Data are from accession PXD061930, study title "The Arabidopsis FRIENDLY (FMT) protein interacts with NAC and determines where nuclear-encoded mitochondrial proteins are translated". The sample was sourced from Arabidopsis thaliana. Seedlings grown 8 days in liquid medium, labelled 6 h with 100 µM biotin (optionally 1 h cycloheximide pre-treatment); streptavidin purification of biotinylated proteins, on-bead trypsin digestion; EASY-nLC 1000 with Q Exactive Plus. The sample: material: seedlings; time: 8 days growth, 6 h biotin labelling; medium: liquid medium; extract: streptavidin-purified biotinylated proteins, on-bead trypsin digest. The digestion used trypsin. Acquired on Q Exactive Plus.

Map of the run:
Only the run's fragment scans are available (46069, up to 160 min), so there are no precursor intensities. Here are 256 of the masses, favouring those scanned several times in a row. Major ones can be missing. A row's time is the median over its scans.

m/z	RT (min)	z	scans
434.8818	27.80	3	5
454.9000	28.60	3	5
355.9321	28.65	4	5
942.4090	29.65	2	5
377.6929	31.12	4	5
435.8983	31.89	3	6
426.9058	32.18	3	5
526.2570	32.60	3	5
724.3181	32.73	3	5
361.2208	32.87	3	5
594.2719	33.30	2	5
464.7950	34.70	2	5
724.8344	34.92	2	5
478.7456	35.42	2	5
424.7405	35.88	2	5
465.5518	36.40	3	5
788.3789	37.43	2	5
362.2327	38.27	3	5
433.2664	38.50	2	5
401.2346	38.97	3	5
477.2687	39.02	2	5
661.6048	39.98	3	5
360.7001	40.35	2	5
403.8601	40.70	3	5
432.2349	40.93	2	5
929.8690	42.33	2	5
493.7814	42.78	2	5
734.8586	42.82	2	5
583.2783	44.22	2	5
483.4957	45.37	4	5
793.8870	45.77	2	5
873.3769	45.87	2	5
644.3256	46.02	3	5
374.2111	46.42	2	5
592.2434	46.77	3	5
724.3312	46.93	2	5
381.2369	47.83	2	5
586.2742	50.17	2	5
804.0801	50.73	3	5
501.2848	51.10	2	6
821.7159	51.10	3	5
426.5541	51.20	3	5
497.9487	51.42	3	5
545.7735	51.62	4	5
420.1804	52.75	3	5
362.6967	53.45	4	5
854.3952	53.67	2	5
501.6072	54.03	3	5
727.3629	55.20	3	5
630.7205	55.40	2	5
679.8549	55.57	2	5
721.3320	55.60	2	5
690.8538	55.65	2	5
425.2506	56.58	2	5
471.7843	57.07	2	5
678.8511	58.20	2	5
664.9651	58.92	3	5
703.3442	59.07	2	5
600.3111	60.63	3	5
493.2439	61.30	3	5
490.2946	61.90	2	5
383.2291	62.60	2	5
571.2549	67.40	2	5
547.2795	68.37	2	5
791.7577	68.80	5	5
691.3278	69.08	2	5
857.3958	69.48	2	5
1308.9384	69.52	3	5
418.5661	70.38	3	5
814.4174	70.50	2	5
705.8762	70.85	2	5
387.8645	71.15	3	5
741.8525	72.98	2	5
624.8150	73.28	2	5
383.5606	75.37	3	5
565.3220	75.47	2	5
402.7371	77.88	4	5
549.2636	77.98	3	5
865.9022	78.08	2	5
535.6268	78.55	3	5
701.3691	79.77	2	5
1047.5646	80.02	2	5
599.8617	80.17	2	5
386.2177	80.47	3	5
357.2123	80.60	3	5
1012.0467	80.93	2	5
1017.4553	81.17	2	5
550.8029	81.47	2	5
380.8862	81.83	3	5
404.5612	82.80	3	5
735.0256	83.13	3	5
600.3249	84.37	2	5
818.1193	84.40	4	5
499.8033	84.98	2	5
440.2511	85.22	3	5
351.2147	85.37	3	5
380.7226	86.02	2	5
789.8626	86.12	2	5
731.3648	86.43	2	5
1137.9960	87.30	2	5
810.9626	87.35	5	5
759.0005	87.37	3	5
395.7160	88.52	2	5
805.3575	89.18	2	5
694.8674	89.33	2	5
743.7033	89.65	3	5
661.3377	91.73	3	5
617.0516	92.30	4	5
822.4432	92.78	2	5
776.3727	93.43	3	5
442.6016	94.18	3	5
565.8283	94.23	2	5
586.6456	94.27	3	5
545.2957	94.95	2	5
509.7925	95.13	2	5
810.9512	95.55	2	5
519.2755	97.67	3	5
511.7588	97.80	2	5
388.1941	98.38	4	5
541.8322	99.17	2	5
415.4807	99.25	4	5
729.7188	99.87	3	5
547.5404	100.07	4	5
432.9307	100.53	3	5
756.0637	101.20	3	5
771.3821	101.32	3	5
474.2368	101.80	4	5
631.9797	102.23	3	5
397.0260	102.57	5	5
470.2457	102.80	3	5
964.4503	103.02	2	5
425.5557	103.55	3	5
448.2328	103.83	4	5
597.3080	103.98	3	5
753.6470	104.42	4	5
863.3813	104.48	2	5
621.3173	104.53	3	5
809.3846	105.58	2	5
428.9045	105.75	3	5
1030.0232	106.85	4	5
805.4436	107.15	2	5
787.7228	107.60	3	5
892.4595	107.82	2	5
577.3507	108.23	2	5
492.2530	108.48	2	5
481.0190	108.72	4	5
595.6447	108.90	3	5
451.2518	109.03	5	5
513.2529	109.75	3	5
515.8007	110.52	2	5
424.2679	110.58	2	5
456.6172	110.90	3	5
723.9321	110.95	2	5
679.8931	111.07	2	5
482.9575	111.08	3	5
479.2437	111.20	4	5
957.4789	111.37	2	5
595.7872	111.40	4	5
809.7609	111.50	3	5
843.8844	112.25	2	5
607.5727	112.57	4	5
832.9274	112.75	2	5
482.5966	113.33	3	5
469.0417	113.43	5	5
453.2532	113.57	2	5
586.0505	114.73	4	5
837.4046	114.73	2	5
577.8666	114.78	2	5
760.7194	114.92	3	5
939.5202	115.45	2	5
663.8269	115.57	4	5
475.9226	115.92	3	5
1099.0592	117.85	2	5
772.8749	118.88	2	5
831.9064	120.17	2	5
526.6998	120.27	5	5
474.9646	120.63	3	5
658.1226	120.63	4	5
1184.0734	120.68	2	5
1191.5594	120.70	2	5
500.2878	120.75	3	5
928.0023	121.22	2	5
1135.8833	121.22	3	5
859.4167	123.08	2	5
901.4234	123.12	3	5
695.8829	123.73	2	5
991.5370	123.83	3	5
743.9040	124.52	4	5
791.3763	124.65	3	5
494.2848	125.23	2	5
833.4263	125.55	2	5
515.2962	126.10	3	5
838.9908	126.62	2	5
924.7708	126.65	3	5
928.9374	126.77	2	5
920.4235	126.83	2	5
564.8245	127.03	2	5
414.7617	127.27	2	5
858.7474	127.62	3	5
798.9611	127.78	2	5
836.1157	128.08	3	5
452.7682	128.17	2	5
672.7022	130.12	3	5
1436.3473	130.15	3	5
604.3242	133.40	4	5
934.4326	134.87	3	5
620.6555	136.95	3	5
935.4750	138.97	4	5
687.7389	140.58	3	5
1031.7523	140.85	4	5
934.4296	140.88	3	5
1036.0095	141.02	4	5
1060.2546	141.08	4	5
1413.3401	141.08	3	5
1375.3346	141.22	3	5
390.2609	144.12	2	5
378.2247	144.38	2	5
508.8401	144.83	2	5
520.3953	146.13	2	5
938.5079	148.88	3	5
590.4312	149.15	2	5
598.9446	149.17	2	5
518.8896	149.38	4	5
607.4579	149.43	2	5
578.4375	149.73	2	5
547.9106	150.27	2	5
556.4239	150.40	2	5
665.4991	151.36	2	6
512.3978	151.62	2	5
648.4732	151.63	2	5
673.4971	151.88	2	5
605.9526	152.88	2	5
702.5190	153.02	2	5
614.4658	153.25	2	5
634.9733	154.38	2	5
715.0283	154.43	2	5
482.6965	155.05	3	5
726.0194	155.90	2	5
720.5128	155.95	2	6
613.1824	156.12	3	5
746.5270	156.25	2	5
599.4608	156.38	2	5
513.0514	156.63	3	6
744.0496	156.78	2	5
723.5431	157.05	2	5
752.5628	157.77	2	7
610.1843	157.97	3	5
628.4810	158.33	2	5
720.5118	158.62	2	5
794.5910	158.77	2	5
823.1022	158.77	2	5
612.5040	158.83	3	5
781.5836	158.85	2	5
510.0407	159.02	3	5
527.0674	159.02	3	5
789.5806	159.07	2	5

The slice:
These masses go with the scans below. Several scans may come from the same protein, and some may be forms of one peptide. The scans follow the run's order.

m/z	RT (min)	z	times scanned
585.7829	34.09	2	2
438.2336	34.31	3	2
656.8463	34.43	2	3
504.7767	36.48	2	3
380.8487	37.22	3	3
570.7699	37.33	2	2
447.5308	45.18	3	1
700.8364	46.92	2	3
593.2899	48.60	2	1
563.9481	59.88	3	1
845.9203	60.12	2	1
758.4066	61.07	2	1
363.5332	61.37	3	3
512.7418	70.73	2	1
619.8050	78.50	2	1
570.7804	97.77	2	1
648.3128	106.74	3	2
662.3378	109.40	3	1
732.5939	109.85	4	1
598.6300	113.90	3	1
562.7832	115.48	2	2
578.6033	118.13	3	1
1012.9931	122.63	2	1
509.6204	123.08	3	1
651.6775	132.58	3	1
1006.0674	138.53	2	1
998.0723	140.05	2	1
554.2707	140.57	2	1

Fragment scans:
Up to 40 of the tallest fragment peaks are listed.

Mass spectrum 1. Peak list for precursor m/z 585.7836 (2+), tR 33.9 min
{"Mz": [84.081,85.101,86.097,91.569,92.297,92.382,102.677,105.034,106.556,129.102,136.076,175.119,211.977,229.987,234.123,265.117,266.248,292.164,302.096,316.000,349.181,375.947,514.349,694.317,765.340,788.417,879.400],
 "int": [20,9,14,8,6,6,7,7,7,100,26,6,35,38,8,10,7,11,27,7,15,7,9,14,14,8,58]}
Peaks accounted for: y1 +R (175.119), y3 +SS (349.181), y6 +MVD (694.317), y8 +NA (879.400), b2 +YK (292.164), imm(K-NH3) (84.081), imm(Y) (136.076)
Rank 1: YKNAMVDSSR
Match confidence: 90%
Other candidates: none close
Protein: Probable phosphoinositide phosphatase SAC9 (SAC9, Q7XZU0)

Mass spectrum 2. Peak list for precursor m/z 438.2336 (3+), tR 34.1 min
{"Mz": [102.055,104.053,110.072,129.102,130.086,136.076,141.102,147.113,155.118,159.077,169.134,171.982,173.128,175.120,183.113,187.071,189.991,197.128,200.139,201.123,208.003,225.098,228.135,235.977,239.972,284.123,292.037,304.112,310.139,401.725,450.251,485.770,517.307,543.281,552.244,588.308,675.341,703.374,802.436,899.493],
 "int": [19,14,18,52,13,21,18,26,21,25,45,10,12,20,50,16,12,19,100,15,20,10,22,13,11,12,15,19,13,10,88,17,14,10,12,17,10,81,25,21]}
Peaks accounted for: y1 +K (147.113), y4 +NQK (517.307), y6 +GE (703.374), y7 +V (802.436), y7++ (401.725), y8 +P (899.493), y8++ (450.251), y9++ +A (485.770), y10++ +D (543.281), b2 +NL (228.135), y1-H2O (129.102), y1-NH3 (130.086), a2 (200.139), int(DA-CO) (159.077), int(PV-CO) (169.134), int(DA) (187.071), int(PV) (197.128), int(DAP) (284.123), imm(E) (102.055)
Rank 1: NLDAPVGENQKK
Match confidence: 99%
Other candidates: none close
Protein: Probable phosphoinositide phosphatase SAC9 (SAC9, Q7XZU0)

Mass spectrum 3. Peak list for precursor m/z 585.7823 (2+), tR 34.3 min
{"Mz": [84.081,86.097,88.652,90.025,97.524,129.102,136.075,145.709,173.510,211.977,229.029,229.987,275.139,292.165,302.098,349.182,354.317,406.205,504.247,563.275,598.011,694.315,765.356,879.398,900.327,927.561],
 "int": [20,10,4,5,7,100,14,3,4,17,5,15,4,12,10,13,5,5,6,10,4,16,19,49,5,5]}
Same precursor as scan 1 and at about the same time. Recurring here: scan 1's b2, y3, y6 and y8.
Peaks accounted for: y3 +SSR (349.182), y5 +VD (563.275), y6 +M (694.315), y7 +A (765.356), y8 +N (879.398), y9++ +K (504.247), b2 +YK (292.165), b3 +N (406.205), b2-NH3 (275.139), imm(K-NH3) (84.081), imm(Y) (136.075)
Rank 1: YKNAMVDSSR
Match confidence: 99%
Other candidates: none close
Protein: Probable phosphoinositide phosphatase SAC9 (SAC9, Q7XZU0)

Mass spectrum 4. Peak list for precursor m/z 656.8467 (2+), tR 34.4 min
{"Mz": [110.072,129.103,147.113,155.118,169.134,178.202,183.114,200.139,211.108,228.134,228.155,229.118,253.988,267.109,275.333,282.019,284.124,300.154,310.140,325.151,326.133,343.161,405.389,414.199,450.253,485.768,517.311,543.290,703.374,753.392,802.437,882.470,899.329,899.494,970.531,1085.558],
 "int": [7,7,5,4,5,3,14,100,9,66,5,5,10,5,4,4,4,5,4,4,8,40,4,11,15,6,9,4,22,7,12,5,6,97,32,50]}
The same neutral mass as scan 2, in a different charge state and at about the same time. Shared peaks include scan 2's y1, y4, y6, y7, y8, y8++, y9++ and y10++.
Peaks accounted for: y1 +K (147.113), y4 +NQK (517.311), y6 +GE (703.374), y7 +V (802.437), y8 +P (899.494), y8++ (450.253), y9 +A (970.531), y9++ (485.768), y10 +D (1085.558), y10++ (543.290), b2 +NL (228.134), b3 +D (343.161), b4 +A (414.199), y1-H2O (129.103), y8-NH3 (882.470), b2-NH3 (211.108), b3-H2O (325.151), b3-NH3 (326.133), a2 (200.139), int(LD) (229.118), int(DAP) (284.124), int(LDA) (300.154)
Rank 1: NLDAPVGENQKK
Match confidence: 99%
Other candidates: none close
Protein: Probable phosphoinositide phosphatase SAC9 (SAC9, Q7XZU0)

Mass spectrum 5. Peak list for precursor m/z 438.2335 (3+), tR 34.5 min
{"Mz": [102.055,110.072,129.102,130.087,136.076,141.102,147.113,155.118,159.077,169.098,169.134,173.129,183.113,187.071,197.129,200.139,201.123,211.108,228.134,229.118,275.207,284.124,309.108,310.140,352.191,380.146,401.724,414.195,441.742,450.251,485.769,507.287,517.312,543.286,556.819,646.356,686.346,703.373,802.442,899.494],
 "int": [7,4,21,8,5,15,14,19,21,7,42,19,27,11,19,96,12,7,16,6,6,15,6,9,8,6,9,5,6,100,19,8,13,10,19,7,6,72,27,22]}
The same neutral mass as scan 4, at another charge and at about the same time. Shared peaks include scan 4's y1, y4, y6, y7, y8, y8++, y9++ and y10++.
Peaks accounted for: y1 +K (147.113), y2 +K (275.207), y4 +NQ (517.312), y5 +E (646.356), y6 +G (703.373), y6++ (352.191), y7 +V (802.442), y7++ (401.724), y8 +P (899.494), y8++ (450.251), y9++ +A (485.769), y10++ +D (543.286), b2 +NL (228.134), b4 +DA (414.195), y1-H2O (129.102), y1-NH3 (130.087), y6-NH3 (686.346), y8-NH3++ (441.742), b2-NH3 (211.108), a2 (200.139), int(AP-CO) (141.102), int(DA-CO) (159.077), int(AP) (169.098), int(PV-CO) (169.134), int(DA) (187.071), int(PV) (197.129), int(LD-CO) (201.123), int(LD) (229.118), int(DAP) (284.124), imm(E) (102.055)
Rank 1: NLDAPVGENQKK
Match confidence: 99%
Other candidates: none close
Protein: Probable phosphoinositide phosphatase SAC9 (SAC9, Q7XZU0)

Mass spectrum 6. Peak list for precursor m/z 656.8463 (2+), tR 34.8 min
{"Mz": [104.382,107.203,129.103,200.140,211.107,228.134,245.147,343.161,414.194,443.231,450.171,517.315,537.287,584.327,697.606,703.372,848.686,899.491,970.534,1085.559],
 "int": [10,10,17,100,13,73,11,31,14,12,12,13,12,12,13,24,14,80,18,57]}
The same neutral mass as scan 5, at another charge and at about the same time. The peaks in common include scan 5's b2, b4, y4, y6 and y8.
Peaks accounted for: y4 (517.315), y6 +GE (703.372), y8 +PV (899.491), y9 +A (970.534), y10 +D (1085.559), b2 +NL (228.134), b3 +D (343.161), b4 +A (414.194), y1-H2O (129.103), b2-NH3 (211.107), a2 (200.140)
Rank 1: NLDAPVGENQKK
Match confidence: 90%
Other candidates: none close
Protein: Probable phosphoinositide phosphatase SAC9 (SAC9, Q7XZU0)

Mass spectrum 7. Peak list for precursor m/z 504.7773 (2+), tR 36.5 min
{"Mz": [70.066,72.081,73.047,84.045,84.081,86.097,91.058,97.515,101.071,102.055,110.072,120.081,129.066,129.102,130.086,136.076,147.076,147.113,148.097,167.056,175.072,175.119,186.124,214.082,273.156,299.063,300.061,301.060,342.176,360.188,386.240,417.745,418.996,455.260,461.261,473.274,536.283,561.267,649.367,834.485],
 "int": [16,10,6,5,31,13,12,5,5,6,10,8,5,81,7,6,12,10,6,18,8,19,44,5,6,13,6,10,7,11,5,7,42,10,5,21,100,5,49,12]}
Peaks accounted for: y1 +R (175.119), y4 +PYT (536.283), y5 +L (649.367), y7 +GK (834.485), y7++ (417.745), y8++ +S (461.261), b2 +SS (175.072), b4 +GK (360.188), b5 +L (473.274), b3-H2O (214.082), b4-H2O (342.176), b5-H2O (455.260), a2 (147.076), int(GK) (186.124), int(SGK) (273.156), int(SGKL) (386.240), imm(P) (70.066), imm(K-NH3) (84.081), imm(L/I) (86.097), imm(Y) (136.076)
Rank 1: SSGKLPYTR
Match confidence: 99%
Other candidates: none close
Protein: Probable phosphoinositide phosphatase SAC9 (SAC9, Q7XZU0)

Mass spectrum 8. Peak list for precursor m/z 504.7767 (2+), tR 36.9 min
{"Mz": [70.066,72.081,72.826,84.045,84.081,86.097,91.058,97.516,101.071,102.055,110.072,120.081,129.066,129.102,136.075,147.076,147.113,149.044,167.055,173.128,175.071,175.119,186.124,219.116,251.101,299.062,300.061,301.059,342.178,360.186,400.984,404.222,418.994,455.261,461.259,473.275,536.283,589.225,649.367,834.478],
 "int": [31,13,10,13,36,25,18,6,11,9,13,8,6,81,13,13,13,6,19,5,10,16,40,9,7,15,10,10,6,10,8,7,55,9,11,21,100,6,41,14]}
The same precursor as scan 7 and at about the same time. Shared peaks include scan 7's b2, b4, b5, y1, y4, y5, y7 and y8++.
Peaks accounted for: y1 +R (175.119), y4 +PYT (536.283), y5 +L (649.367), y7 +GK (834.478), y8++ +S (461.259), b2 +SS (175.071), b4 +GK (360.186), b5 +L (473.275), b4-H2O (342.178), b5-H2O (455.261), a2 (147.076), int(GK) (186.124), imm(P) (70.066), imm(K-NH3) (84.081), imm(L/I) (86.097), imm(Y) (136.075)
Rank 1: SSGKLPYTR
Match confidence: 99%
Other candidates: none close
Protein: Probable phosphoinositide phosphatase SAC9 (SAC9, Q7XZU0)

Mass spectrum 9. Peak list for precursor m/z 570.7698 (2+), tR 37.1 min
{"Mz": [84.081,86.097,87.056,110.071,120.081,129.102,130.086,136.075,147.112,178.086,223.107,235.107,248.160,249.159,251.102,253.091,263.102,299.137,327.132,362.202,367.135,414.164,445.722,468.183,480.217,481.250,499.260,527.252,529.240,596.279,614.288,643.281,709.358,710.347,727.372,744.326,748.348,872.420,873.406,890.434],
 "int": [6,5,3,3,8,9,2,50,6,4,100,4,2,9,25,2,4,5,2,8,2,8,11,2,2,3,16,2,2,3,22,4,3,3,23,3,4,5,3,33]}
Peaks accounted for: y1 +K (147.112), y2 +T (248.160), y3 +N (362.202), y4 +H (499.260), y5 +D (614.288), y6 +I (727.372), y7 +Y (890.434), y7++ (445.722), b2 +SY (251.102), b3 +Y (414.164), b4 +I (527.252), y1-H2O (129.102), y1-NH3 (130.086), y4-H2O (481.250), y5-H2O (596.279), y5-NH3++ (299.137), y6-H2O (709.358), y6-NH3 (710.347), y7-H2O (872.420), y7-NH3 (873.406), a2 (223.107), int(DH) (253.091), int(YY) (327.132), int(DHN) (367.135), int(DHNT) (468.183), int(IDHN) (480.217), int(YIDH) (529.240), imm(K-NH3) (84.081), imm(L/I) (86.097), imm(N) (87.056), imm(H) (110.071), imm(Y) (136.075)
Rank 1: SYYIDHNTK
Match confidence: 99%
Other candidates: none close
Protein: Probable phosphoinositide phosphatase SAC9 (SAC9, Q7XZU0)

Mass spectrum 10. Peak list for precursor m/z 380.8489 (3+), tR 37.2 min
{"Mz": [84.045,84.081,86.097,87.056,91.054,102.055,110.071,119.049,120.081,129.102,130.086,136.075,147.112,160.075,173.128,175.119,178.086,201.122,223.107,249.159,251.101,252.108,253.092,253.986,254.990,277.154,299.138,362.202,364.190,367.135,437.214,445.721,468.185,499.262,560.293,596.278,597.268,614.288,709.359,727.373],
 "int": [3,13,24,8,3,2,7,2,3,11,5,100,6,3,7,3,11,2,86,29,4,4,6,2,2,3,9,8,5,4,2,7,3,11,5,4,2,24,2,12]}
Same neutral mass as scan 9, at another charge and at about the same time. The peaks in common include that scan's b2, y1, y3, y4, y5, y6 and y7++.
Peaks accounted for: y1 +K (147.112), y3 +NT (362.202), y4 +H (499.262), y5 +D (614.288), y6 +I (727.373), y6++ (364.190), y7++ +Y (445.721), b2 +SY (251.101), y1-H2O (129.102), y1-NH3 (130.086), y5-H2O (596.278), y5-NH3 (597.268), y6-H2O (709.359), a2 (223.107), int(YI-CO) (249.159), int(HN) (252.108), int(DH) (253.092), int(YI) (277.154), int(DHN) (367.135), int(DHNT) (468.185), imm(K-NH3) (84.081), imm(L/I) (86.097), imm(N) (87.056), imm(H) (110.071), imm(Y) (136.075)
Rank 1: SYYIDHNTK
Match confidence: 99%
Other candidates: none close
Protein: Probable phosphoinositide phosphatase SAC9 (SAC9, Q7XZU0)

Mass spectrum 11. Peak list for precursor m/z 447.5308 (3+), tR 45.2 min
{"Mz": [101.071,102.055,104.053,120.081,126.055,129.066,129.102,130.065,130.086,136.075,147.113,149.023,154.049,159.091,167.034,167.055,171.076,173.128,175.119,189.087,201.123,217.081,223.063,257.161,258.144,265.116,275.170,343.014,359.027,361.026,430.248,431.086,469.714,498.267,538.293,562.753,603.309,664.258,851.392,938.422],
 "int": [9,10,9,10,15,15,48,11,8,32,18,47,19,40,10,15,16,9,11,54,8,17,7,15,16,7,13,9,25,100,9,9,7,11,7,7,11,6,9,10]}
Peaks accounted for: y1 +K (147.113), y2 +Q (275.170), y7 (851.392), y8 +S (938.422), y8++ (469.714), y9++ +W (562.753), b2 +SE (217.081), y1-H2O (129.102), y1-NH3 (130.086), y2-H2O (257.161), y2-NH3 (258.144), a2 (189.087), imm(Q) (101.071), imm(E) (102.055), imm(M) (104.053), imm(W) (159.091)
Rank 1: SEWSSMKDDQK
Match confidence: 99%
Other candidates: none close
Protein: Inosine-5'-monophosphate dehydrogenase 2 (At1g16350, Q9SA34)

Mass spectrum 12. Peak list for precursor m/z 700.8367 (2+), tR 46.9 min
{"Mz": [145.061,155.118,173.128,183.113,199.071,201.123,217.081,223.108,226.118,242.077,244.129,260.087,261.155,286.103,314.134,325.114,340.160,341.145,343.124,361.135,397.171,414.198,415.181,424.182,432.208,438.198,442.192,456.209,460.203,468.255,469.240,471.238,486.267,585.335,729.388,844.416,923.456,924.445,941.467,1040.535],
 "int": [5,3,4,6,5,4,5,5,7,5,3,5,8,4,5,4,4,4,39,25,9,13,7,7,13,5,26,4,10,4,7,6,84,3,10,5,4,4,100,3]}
Peaks accounted for: y2 +NK (261.155), y4 +PQ (486.267), y5 +V (585.335), y7 +GS (729.388), y8 +D (844.416), y9 +P (941.467), y9++ (471.238), y10 +V (1040.535), b2 +GS (145.061), b3 +D (260.087), b4 +T (361.135), b5 +V (460.203), y2-NH3 (244.129), y4-H2O (468.255), y4-NH3 (469.240), y8-NH3++ (414.198), y9-H2O (923.456), y9-NH3 (924.445), b3-H2O (242.077), b4-H2O (343.124), b5-H2O (442.192), a5 (432.208), int(TV-CO) (173.128), int(TV-H2O) (183.113), int(DT-H2O) (199.071), int(TV) (201.123), int(DT) (217.081), int(PQ) (226.118), int(PQN) (340.160), int(PDGSV) (456.209)
Rank 1: GSDTVPDGSVPQNK
Match confidence: 99%
Other candidates: none close
Protein: Probable phosphoinositide phosphatase SAC9 (SAC9, Q7XZU0)

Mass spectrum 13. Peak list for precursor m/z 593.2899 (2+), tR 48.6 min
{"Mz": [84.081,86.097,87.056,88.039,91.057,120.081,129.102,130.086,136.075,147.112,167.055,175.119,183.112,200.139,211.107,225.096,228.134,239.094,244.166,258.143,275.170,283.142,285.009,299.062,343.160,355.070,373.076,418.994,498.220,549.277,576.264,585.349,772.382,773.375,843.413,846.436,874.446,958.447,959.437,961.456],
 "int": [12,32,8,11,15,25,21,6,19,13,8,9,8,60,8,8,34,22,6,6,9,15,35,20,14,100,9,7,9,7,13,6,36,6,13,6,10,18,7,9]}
Relative to scan 6, the neutral mass is about 127.11 Da lighter. Shared peaks include that scan's b2 and b3. Shifted by that mass: that scan's y6 to 576.264 (y5 here), y8 to 772.382 (y7 here), y9 to 843.413 (y8 here), y10 to 958.447 (y9 here).
Peaks accounted for: y1 +K (147.112), y2 +Q (275.170), y5 +GEN[Deamidated] (576.264), y7 +PV (772.382), y8 +A (843.413), y9 +D (958.447), b2 +NL (228.134), b3 +D (343.160), y1-H2O (129.102), y1-NH3 (130.086), y2-NH3 (258.143), b2-NH3 (211.107), a1 (87.056), a2 (200.139), int(PVGEN[Deamidated]) (498.220), imm(K-NH3) (84.081), imm(L/I) (86.097), imm(D) (88.039)
Rank 1: NLDAPVGEN[Deamidated]QK
Match confidence: 95%
Other candidates: none close
Protein: Probable phosphoinositide phosphatase SAC9 (SAC9, Q7XZU0)

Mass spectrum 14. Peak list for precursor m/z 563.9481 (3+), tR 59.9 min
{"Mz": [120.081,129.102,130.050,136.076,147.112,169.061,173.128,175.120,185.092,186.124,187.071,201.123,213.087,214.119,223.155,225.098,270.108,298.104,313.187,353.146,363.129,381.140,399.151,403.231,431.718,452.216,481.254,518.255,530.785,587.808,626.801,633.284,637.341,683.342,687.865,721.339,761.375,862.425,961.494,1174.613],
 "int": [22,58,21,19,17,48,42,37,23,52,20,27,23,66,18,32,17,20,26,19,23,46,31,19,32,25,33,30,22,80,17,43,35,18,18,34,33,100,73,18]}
Peaks accounted for: y1 +R (175.120), y3 +VE (403.231), y4 +D (518.255), y5 +D (633.284), y6 +K (761.375), y7 +T (862.425), y7++ (431.718), y8 +V (961.494), y8++ (481.254), y9++ +V (530.785), y10 +N (1174.613), y10++ (587.808), y11++ +V (637.341), y12++ +T (687.865), b2 +EG (187.071), b2-H2O (169.061), b3-H2O (298.104), b4-H2O (399.151), int(TV-CO) (173.128), int(VN-CO) (186.124), int(TV) (201.123), int(VN) (214.119), int(VNV) (313.187)
Rank 1: EGETVNVVTKDDVER
Match confidence: 99%
Other candidates: none close
Protein: Inosine-5'-monophosphate dehydrogenase 2 (At1g16350, Q9SA34)

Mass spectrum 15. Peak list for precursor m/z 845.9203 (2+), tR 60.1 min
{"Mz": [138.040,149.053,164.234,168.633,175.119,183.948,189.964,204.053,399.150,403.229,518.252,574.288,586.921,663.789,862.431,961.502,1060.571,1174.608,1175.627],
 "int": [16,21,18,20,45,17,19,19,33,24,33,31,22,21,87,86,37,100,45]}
Peaks accounted for: y1 +R (175.119), y3 +VE (403.229), y4 +D (518.252), y7 +TKD (862.431), y8 +V (961.502), y9 +V (1060.571), y10 +N (1174.608), b4-H2O (399.150)
Rank 1: EGETVNVVTKDDVER with an M+1 precursor
Match confidence: 99%
Other candidates: none close
Protein: Inosine-5'-monophosphate dehydrogenase 2 (At1g16350, Q9SA34)

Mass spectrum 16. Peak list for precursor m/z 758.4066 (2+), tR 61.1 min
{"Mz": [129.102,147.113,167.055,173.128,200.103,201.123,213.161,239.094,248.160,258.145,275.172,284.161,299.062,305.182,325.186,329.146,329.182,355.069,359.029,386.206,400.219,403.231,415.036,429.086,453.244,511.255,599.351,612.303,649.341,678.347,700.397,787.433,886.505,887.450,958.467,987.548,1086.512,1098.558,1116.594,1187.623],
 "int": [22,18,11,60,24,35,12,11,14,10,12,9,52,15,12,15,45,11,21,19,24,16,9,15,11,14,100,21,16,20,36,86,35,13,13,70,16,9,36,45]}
Peaks accounted for: y1 +K (147.113), y2 +Q (275.172), y3 +Q (403.231), y5 +PV (599.351), y6 +T (700.397), y7 +S (787.433), y8 +V (886.505), y9 +T (987.548), y10 +E (1116.594), y11 +A (1187.623), b2 +SL (201.123), b3 +Q (329.182), b4 +A (400.219), y1-H2O (129.102), y2-NH3 (258.145), y3-NH3 (386.206), y12-H2O++ (649.341), b5-H2O (511.255), b6-H2O (612.303), a2 (173.128), int(QA) (200.103), int(PVQ) (325.186), int(QAE) (329.146), int(PVQQ) (453.244)
Rank 1: SLQAETVSTPVQQK
Match confidence: 99%
Other candidates: none close
Protein: Probable phosphoinositide phosphatase SAC9 (SAC9, Q7XZU0)

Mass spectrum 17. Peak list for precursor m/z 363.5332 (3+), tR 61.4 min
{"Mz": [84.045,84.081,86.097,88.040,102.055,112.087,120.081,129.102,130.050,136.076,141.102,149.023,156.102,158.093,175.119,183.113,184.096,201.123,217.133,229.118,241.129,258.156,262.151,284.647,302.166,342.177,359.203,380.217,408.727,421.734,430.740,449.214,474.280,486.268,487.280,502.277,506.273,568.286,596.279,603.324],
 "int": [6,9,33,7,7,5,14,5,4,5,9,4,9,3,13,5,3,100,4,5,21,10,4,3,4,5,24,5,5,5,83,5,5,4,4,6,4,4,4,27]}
Peaks accounted for: y1 +R (175.119), y2 +S (262.151), y3 +P (359.203), y4 +F (506.273), y5 +P (603.324), y5++ (302.166), y6++ +R (380.217), y7++ +T (430.740), y8++ +I (487.280), b2 +DI (229.118), b4 +TR (486.268), y1-NH3 (158.093), y3-NH3 (342.177), y7-H2O++ (421.734), a1 (88.040), a2 (201.123), int(TR) (258.156), int(TRPF) (502.277), imm(L/I) (86.097), imm(R-NH3) (112.087), imm(F) (120.081)
Rank 1: DITRPFPSR
Match confidence: 99%
Other candidates: none close
Protein: Probable phosphoinositide phosphatase SAC9 (SAC9, Q7XZU0)

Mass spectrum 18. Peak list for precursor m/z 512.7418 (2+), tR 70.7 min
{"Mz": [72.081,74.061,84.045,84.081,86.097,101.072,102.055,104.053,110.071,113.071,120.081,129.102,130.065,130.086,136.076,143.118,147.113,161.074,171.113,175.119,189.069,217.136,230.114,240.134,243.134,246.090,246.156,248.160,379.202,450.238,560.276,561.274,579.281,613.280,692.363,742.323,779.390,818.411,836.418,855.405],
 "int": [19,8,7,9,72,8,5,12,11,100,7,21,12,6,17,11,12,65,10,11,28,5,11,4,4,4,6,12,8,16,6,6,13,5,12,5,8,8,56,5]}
Peaks accounted for: y1 +K (147.113), y2 +T (248.160), y3 +M (379.202), y4 +A (450.238), y5 +E (579.281), y6 +L (692.363), y7 +S (779.390), y8 +G (836.418), b2 +GM (189.069), b3 +G (246.090), y1-H2O (129.102), y1-NH3 (130.086), y5-H2O (561.274), y8-H2O (818.411), a2 (161.074), int(LE) (243.134), imm(T) (74.061), imm(E-H2O) (84.045), imm(K-NH3) (84.081), imm(L/I) (86.097), imm(E) (102.055), imm(M) (104.053)
Rank 1: GMGSLEAMTK
Match confidence: 99%
Other candidates: none close
Protein: Inosine-5'-monophosphate dehydrogenase 2 (At1g16350, Q9SA34) (or a close relative)

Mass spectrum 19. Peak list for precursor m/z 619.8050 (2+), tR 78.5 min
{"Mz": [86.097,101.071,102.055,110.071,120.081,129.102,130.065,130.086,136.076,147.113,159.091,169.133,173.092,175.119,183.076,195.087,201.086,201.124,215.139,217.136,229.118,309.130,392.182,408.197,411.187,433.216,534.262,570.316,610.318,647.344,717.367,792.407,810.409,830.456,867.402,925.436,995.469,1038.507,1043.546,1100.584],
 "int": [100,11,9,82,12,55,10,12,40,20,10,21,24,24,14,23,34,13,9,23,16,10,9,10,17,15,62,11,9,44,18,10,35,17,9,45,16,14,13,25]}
Peaks accounted for: y1 +R (175.119), y4 +NGS (433.216), y5 +T (534.262), y6 +I (647.344), y7 +Y (810.409), y8 +D (925.436), b2 +EA (201.086), y7-H2O (792.407), b2-H2O (183.076), b4-H2O (411.187), a1 (102.055), a2 (173.092), int(LD-CO) (201.124), int(IT) (215.139), int(LD) (229.118), int(LDY) (392.182), imm(L/I) (86.097), imm(Y) (136.076)
Rank 1: EALDYITNGSR
Match confidence: 99%
Other candidates: none close
Protein: Probable phosphoinositide phosphatase SAC9 (SAC9, Q7XZU0)

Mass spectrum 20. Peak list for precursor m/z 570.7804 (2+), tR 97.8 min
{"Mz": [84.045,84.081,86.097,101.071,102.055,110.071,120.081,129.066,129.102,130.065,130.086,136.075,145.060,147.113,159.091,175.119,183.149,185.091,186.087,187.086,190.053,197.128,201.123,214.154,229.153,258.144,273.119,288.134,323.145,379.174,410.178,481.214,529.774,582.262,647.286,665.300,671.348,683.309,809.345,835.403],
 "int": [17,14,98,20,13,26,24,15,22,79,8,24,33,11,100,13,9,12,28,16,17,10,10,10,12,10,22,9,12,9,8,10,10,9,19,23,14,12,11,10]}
Peaks accounted for: y1 +R (175.119), y3 +GM[Oxidation] (379.174), a1 (101.071), a2 (214.154), imm(E-H2O) (84.045), imm(L/I) (86.097), imm(E) (102.055), imm(F) (120.081)
Rank 1: QLEMFLGM[Oxidation]R
Match confidence: 45%
Other candidates: QLEM[Oxidation]FLGMR 45%
The peaks do not settle the modification site.
Protein: Probable phosphoinositide phosphatase SAC9 (SAC9, Q7XZU0)

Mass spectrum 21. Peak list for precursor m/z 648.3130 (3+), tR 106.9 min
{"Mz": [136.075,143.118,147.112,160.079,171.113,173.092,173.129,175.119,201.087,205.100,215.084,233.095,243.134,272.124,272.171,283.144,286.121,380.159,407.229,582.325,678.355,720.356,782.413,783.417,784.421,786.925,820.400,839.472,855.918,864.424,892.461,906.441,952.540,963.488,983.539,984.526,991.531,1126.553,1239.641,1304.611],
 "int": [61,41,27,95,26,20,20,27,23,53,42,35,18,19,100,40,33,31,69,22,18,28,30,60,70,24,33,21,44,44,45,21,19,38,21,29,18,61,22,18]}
Peaks accounted for: y1 +K (147.112), y3 +PY (407.229), y5 +RD (678.355), y7 +AD (864.424), y8 +V (963.488), y9 +Y (1126.553), y10 +I (1239.641), y12++ +AE (720.356), y14++ +AE (820.400), y15++ +A (855.918), y16++ +T (906.441), b2 +MT (233.095), b2-H2O (215.084), b3-H2O (286.121), a2 (205.100), int(VA-CO) (143.118), int(VA) (171.113), int(TA) (173.092), int(AE) (201.087), int(EI) (243.134), int(AAE) (272.124), imm(Y) (136.075)
Rank 1: MTAAEAEIYVADRDPYK
Match confidence: 99%
Other candidates: none close
Protein: Probable phosphoinositide phosphatase SAC9 (SAC9, Q7XZU0)

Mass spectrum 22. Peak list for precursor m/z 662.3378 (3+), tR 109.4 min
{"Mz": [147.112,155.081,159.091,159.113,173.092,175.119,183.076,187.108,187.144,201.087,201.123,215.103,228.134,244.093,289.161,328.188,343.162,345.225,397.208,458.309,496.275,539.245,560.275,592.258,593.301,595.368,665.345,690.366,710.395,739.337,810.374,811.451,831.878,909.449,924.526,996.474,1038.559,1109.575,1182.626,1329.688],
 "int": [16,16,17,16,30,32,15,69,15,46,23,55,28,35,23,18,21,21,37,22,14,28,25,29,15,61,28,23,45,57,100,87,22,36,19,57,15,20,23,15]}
Peaks accounted for: y1 +R (175.119), y3 +AV (345.225), y4 +L (458.309), y5 +H (595.368), y6 +N[Deamidated] (710.395), y7 +T (811.451), y8 +I (924.526), y9 +N (1038.559), y11 +GS (1182.626), y12 +F (1329.688), y12++ (665.345), b2 +EA (201.087), b2-H2O (183.076), b5-H2O (539.245), a2 (173.092), int(NEV) (343.162)
Rank 1: EALNEVFGSNITN[Deamidated]HLAVR
Match confidence: 90%
Other candidates: none close
Protein: Probable phosphoinositide phosphatase SAC9 (SAC9, Q7XZU0)

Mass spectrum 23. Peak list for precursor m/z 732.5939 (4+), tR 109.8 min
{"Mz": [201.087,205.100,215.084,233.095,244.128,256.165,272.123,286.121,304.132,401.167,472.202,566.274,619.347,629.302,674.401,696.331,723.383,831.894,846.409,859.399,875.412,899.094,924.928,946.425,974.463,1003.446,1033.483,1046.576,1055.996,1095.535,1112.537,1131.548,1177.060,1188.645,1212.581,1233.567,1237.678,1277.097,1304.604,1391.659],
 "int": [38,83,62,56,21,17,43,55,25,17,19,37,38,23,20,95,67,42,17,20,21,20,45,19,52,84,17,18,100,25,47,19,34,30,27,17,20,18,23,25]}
Relative to scan 21, the neutral mass is about 984.43 Da heavier. The peaks in common include scan 21's b2. Shifted by that mass, divided by the ion's charge: scan 21's y1 to 1131.548 (y9 here), y3 to 1391.659 (y11 here), y12++ to 1212.581 (y20++ here).
Peaks accounted for: y4 (629.302), y6 +TE (859.399), y7 +S (946.425), y8 +G (1003.446), y9 +K (1131.548), y9++ (566.274), y11 +PY (1391.659), y11++ (696.331), y13++ +RD (831.894), y15++ +AD (924.928), y16++ +V (974.463), y17++ +Y (1055.996), y18++ +I (1112.537), y19++ +E (1177.060), y20++ +A (1212.581), y21++ +E (1277.097), y22+++ +A (875.412), y23+++ +A (899.094), b2 +MT (233.095), b3 +A (304.132), b2-H2O (215.084), b3-H2O (286.121), a2 (205.100), int(AE) (201.087), int(TAA) (244.128), int(AAE) (272.123), int(AEAE) (401.167)
Rank 1: MTAAEAEIYVADRDPYKGSTEYYQR
Match confidence: 99%
Other candidates: none close
Protein: Probable phosphoinositide phosphatase SAC9 (SAC9, Q7XZU0)

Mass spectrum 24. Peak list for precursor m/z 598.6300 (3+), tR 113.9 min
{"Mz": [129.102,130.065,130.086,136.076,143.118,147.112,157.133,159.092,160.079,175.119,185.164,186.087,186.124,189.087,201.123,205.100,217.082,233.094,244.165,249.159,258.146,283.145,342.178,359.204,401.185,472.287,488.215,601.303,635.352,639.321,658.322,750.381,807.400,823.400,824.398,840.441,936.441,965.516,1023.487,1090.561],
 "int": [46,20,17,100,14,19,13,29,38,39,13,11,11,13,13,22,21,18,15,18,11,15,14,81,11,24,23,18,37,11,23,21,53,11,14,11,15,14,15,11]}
Peaks accounted for: y1 +R (175.119), y3 +PS (359.204), y4 +L (472.287), y5 +Y (635.352), y6 +D (750.381), y7 +G (807.400), y8 +E (936.441), y9 +S (1023.487), b5 (488.215), b6 +I (601.303), b7 +G (658.322), y3-NH3 (342.178), a3 (258.146), int(SE-CO) (189.087), int(IS) (201.123), int(TM-CO) (205.100), int(SE) (217.082), int(TM) (233.094), int(PTMA) (401.185), imm(Y) (136.076)
Rank 1: SPTMAIGISEGDYLPSR
Match confidence: 99%
Other candidates: none close
Protein: Probable phosphoinositide phosphatase SAC9 (SAC9, Q7XZU0)

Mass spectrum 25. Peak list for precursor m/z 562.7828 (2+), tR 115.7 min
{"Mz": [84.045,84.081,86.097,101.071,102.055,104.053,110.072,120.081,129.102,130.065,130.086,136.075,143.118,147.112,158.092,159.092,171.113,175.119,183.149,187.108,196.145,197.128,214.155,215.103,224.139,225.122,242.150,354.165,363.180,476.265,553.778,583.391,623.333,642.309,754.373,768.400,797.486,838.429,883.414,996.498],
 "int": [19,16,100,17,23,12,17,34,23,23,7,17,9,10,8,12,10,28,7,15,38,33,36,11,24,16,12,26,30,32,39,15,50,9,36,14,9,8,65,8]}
Peaks accounted for: y1 +R (175.119), y3 +GM (363.180), y4 +L (476.265), y5 +F (623.333), y6 +M (754.373), y7 +E (883.414), y8 +L (996.498), b2 +QL (242.150), y1-NH3 (158.092), b2-H2O (224.139), b2-NH3 (225.122), b3-NH3 (354.165), a1 (101.071), a2 (214.155), precursor-H2O++ (553.778), int(LG-CO) (143.118), int(LG) (171.113), imm(E-H2O) (84.045), imm(L/I) (86.097), imm(E) (102.055), imm(M) (104.053), imm(F) (120.081)
Rank 1: QLEMFLGMR
Match confidence: 99%
Other candidates: none close
Protein: Probable phosphoinositide phosphatase SAC9 (SAC9, Q7XZU0)

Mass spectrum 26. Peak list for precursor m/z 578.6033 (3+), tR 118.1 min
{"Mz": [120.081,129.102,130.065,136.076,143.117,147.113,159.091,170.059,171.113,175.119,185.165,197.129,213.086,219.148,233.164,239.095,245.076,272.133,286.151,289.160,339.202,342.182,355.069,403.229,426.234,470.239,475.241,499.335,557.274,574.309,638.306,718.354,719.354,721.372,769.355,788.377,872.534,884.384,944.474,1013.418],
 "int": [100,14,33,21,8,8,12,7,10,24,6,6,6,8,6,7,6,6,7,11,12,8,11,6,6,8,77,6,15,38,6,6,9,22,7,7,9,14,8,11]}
Peaks accounted for: y1 +R (175.119), y2 +N (289.160), y3 +W (475.241), y4 +V (574.309), y5 +F (721.372), b3 +MPL (342.182), b4 +Q (470.239), b5 +S (557.274), b7 +PD (769.355), b8 +D (884.384), b9 +E (1013.418), y2-NH3 (272.133), int(PD) (213.086), int(DE) (245.076), int(PLQ) (339.202), int(PLQS) (426.234), imm(F) (120.081), imm(W) (159.091)
Rank 1: MPLQSPDDEFVWNR
Match confidence: 99%
Other candidates: none close
Protein: Probable phosphoinositide phosphatase SAC9 (SAC9, Q7XZU0)

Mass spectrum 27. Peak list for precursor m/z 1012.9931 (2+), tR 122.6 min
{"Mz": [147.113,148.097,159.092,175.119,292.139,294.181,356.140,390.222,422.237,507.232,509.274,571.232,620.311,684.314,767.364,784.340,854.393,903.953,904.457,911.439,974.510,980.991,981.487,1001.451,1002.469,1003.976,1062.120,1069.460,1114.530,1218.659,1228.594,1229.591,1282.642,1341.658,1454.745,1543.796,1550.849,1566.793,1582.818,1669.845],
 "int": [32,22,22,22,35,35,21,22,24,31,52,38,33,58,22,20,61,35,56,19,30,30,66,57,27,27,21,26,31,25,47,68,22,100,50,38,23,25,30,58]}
Peaks accounted for: y1 +K (147.113), y2 +F (294.181), y4 +GA (422.237), y5 +S (509.274), y7 +EE (767.364), y8 +S (854.393), y9 +F (1001.451), y10 +I (1114.530), y11 +N (1228.594), y12 +L (1341.658), y13 +I (1454.745), y14 +Q (1582.818), y15 +S (1669.845), y16++ +H (903.953), b3 +AM[Oxidation]H (356.140), b5 +SQ (571.232), b6 +I (684.314), b8 +LN (911.439), y6-H2O (620.311), b3-CH4SO (292.139), b5-CH4SO (507.232), precursor-CH4SO++ (980.991), precursor-H2O++ (1003.976), y16++ isotope (904.457), precursor-CH4SO++ isotope (981.487), y11 isotope (1229.591)
Rank 1: AM[Oxidation]HSQILNIFSEESGAFK
Match confidence: 99%
Other candidates: none close
Protein: Probable phosphoinositide phosphatase SAC9 (SAC9, Q7XZU0)

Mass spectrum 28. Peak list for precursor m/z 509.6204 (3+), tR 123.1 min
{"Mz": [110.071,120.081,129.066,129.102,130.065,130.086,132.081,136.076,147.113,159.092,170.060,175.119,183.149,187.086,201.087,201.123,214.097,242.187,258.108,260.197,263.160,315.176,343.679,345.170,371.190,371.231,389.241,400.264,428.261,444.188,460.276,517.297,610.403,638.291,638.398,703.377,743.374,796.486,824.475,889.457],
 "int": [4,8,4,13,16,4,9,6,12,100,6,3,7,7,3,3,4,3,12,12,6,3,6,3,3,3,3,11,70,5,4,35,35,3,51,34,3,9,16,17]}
Peaks accounted for: y1 +K (147.113), y2 +L (260.197), y3 +E (389.241), y4 +A (460.276), y5 +G (517.297), y6 +W (703.377), y7 +W (889.457), b3 +RGT (315.176), b4 +I (428.261), b5++ +P (263.160), b6 +I (638.398), b7 +W (824.475), y1-H2O (129.102), y1-NH3 (130.086), y2-H2O (242.187), y3-H2O (371.231), y6-NH3++ (343.679), a4 (400.264), a6 (610.403), a7 (796.486), int(GA) (129.066), int(AE) (201.087), int(GAE) (258.108), int(GAEL) (371.190), int(WGAE) (444.188), imm(W) (159.092)
Rank 1: RGTIPIWWGAELK
Match confidence: 99%
Other candidates: none close
Protein: Probable phosphoinositide phosphatase SAC9 (SAC9, Q7XZU0)

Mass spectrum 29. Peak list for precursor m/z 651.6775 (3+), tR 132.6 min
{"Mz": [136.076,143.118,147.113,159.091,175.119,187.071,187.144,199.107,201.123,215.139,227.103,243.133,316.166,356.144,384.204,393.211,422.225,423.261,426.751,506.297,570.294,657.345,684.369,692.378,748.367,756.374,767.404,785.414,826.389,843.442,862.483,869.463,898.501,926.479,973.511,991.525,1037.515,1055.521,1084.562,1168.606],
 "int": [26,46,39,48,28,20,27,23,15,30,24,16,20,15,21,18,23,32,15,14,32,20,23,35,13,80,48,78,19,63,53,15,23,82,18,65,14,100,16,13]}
Peaks accounted for: y1 +K (147.113), y3 +YL (423.261), y4 +M[Oxidation] (570.294), y5 +W (756.374), y6 +L (869.463), y7 +G (926.479), y8 +E (1055.521), y9 +I (1168.606), b6 (684.369), b7 +T (785.414), b7++ (393.211), b8 +I (898.501), b10 +EG (1084.562), y4-CH4SO (506.297), y5-CH4SO (692.378), y7-CH4SO (862.483), y8-CH4SO (991.525), y8-H2O (1037.515), b7-H2O (767.404), b7-H2O++ (384.204), int(GE) (187.071), int(TI-CO) (187.144), int(TI) (215.139), int(IE) (243.133), imm(Y) (136.076), imm(W) (159.091)
Rank 1: LKGEQQTIEGLWM[Oxidation]YLK
Match confidence: 99%
Other candidates: none close
Protein: Probable phosphoinositide phosphatase SAC9 (SAC9, Q7XZU0)

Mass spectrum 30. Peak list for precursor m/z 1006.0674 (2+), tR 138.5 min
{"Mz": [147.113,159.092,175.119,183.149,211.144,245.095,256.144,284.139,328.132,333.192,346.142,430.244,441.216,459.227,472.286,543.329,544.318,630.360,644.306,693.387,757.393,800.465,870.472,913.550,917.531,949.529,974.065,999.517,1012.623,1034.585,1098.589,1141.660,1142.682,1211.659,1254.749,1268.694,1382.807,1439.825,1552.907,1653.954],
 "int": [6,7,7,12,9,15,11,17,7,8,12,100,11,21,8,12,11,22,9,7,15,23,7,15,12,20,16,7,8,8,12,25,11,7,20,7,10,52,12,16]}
Peaks accounted for: y1 +K (147.113), y2 +W (333.192), y3 +P (430.244), y4 +L (543.329), y5 +S (630.360), y7 +GI (800.465), y8 +L (913.550), y9 +V (1012.623), y10 +E (1141.660), y11 +I (1254.749), y12 +Q (1382.807), y13 +G (1439.825), y14 +L (1552.907), y15 +T (1653.954), y17++ +PM[Oxidation] (949.529), b2 +IP (211.144), b4 +M[Oxidation]T (459.227), b7 +LGQ (757.393), b8 +I (870.472), b9 +E (999.517), b10 +V (1098.589), b11 +L (1211.659), b12 +G (1268.694), y17-CH4SO++ (917.531), b4-H2O (441.216), b10-CH4SO (1034.585), a2 (183.149), precursor-CH4SO++ (974.065), int(PM[Oxidation]) (245.095), int(PW-CO) (256.144), int(PW) (284.139), int(PM[Oxidation]T-H2O) (328.132), int(PM[Oxidation]T) (346.142), int(PM[Oxidation]TLGQ) (644.306), imm(W) (159.092)
Rank 1: IPM[Oxidation]TLGQIEVLGISLPWK
Match confidence: 99%
Other candidates: none close
Protein: Probable phosphoinositide phosphatase SAC9 (SAC9, Q7XZU0)

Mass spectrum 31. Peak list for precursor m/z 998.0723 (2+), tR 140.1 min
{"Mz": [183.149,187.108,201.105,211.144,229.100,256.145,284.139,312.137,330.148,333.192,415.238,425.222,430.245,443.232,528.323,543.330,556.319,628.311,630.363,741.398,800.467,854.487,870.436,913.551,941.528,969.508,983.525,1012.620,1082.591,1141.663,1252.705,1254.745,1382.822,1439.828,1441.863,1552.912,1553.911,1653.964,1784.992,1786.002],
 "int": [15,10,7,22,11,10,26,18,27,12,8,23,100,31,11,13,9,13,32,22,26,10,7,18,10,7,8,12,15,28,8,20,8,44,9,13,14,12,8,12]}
Compared with scan 30, this peptide measures about 15.99 Da lighter. Recurring here: that scan's y7, y8, y9, y10, y11, y13, y14 and y15. Shifted by that mass: that scan's b4 to 443.232, b7 to 741.398, b8 to 854.487, b9 to 983.525, b10 to 1082.591.
Peaks accounted for: y2 +WK (333.192), y3 +P (430.245), y4 +L (543.330), y5 +S (630.363), y7 +GI (800.467), y8 +L (913.551), y9 +V (1012.620), y10 +E (1141.663), y11 +I (1254.745), y13 +GQ (1439.828), y14 +L (1552.912), y15 +T (1653.964), y16 +M (1784.992), y17++ +P (941.528), b2 +IP (211.144), b4 +MT (443.232), b5 +L (556.319), b7 +GQ (741.398), b8 +I (854.487), b9 +E (983.525), b10 +V (1082.591), b12 +LG (1252.705), b4-H2O (425.222), a2 (183.149), a4 (415.238), a5 (528.323), int(PM-CO) (201.105), int(PM) (229.100), int(PW-CO) (256.145), int(PW) (284.139), int(PMT-H2O) (312.137), int(PMT) (330.148), int(PMTLGQ) (628.311), y14 isotope (1553.911), y16 isotope (1786.002)
Rank 1: IPMTLGQIEVLGISLPWK
Match confidence: 99%
Other candidates: none close
Protein: Probable phosphoinositide phosphatase SAC9 (SAC9, Q7XZU0)

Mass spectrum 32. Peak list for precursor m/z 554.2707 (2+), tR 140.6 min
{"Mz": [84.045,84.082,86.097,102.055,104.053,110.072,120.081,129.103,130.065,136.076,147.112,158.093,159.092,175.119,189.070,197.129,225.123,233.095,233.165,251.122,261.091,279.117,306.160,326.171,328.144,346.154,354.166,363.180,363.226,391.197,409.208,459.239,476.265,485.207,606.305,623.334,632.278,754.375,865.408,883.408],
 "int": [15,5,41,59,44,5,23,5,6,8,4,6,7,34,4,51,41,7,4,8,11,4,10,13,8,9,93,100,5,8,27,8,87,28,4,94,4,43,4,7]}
Compared with scan 25, this peptide measures about 17.02 Da lighter. Shared peaks include that scan's y1, y3, y4, y5 and y6. Shifted by that mass: scan 25's b2 to 225.123.
Peaks accounted for: y1 +R (175.119), y2 +M (306.160), y3 +G (363.180), y4 +L (476.265), y5 +F (623.334), y6 +M (754.375), b2 +[Gln->pyro-Glu]-QL (225.123), b3 +E (354.166), b4 +M (485.207), b5 +F (632.278), y1-NH3 (158.093), y3-NH3 (346.154), y4-NH3 (459.239), y5-NH3 (606.305), y7-H2O (865.408), a1 (84.045), a2 (197.129), a3 (326.171), int(GM) (189.070), int(EM-CO) (233.095), int(MF-CO) (251.122), int(EM) (261.091), int(MF) (279.117), imm(L/I) (86.097), imm(E) (102.055), imm(M) (104.053), imm(F) (120.081)
Rank 1: [Gln->pyro-Glu]-QLEMFLGMR
Match confidence: 99%
Other candidates: none close
Protein: Probable phosphoinositide phosphatase SAC9 (SAC9, Q7XZU0)

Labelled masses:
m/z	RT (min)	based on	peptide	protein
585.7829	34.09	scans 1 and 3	YKNAMVDSSR	SAC9
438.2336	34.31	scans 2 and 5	NLDAPVGENQKK	SAC9
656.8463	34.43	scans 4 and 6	NLDAPVGENQKK	SAC9
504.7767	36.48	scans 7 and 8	SSGKLPYTR	SAC9
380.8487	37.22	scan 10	SYYIDHNTK	SAC9
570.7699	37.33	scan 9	SYYIDHNTK	SAC9
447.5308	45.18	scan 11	SEWSSMKDDQK	At1g16350
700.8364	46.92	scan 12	GSDTVPDGSVPQNK	SAC9
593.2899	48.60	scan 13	NLDAPVGEN[Deamidated]QK	SAC9
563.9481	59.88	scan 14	EGETVNVVTKDDVER	At1g16350
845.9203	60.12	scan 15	EGETVNVVTKDDVER with an M+1 precursor	At1g16350
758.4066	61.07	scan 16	SLQAETVSTPVQQK	SAC9
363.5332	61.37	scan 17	DITRPFPSR	SAC9
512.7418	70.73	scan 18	GMGSLEAMTK	At1g16350 (or a close relative)
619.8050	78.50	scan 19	EALDYITNGSR	SAC9
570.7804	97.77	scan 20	QLEMFLGM[Oxidation]R (site uncertain)	SAC9
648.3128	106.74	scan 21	MTAAEAEIYVADRDPYK	SAC9
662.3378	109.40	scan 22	EALNEVFGSNITN[Deamidated]HLAVR	SAC9
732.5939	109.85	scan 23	MTAAEAEIYVADRDPYKGSTEYYQR	SAC9
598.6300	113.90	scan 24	SPTMAIGISEGDYLPSR	SAC9
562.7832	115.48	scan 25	QLEMFLGMR	SAC9
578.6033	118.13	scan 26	MPLQSPDDEFVWNR	SAC9
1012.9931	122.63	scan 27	AM[Oxidation]HSQILNIFSEESGAFK	SAC9
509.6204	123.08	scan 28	RGTIPIWWGAELK	SAC9
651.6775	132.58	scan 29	LKGEQQTIEGLWM[Oxidation]YLK	SAC9
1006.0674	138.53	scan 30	IPM[Oxidation]TLGQIEVLGISLPWK	SAC9
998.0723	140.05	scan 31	IPMTLGQIEVLGISLPWK	SAC9
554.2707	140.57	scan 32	[Gln->pyro-Glu]-QLEMFLGMR	SAC9

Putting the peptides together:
- Scans 1, 2, 3, 4, 5, 6, 7, 8, 9, 10, 12, 13, 16, 17, 19, 20, 21, 22, 23, 24, 25, 26, 27, 28, 29, 30, 31 and 32: 19 peptides of Probable phosphoinositide phosphatase SAC9 (SAC9, Q7XZU0). These scans cover residues 64-74, 163-185, 278-315, 324-335, 371-379, 393-425, 525-533, 588-605, 622-631, 634-642, 824-841, 881-894, 943-956 and 1195-1212 of its 1630 residues.
- Scans 11, 14, 15 and 18: 3 peptides of Inosine-5'-monophosphate dehydrogenase 2 (At1g16350, Q9SA34). These scans cover residues 148-158, 202-216 and 403-412 of its 502 residues. 1 of the peptides could also come from a close relative.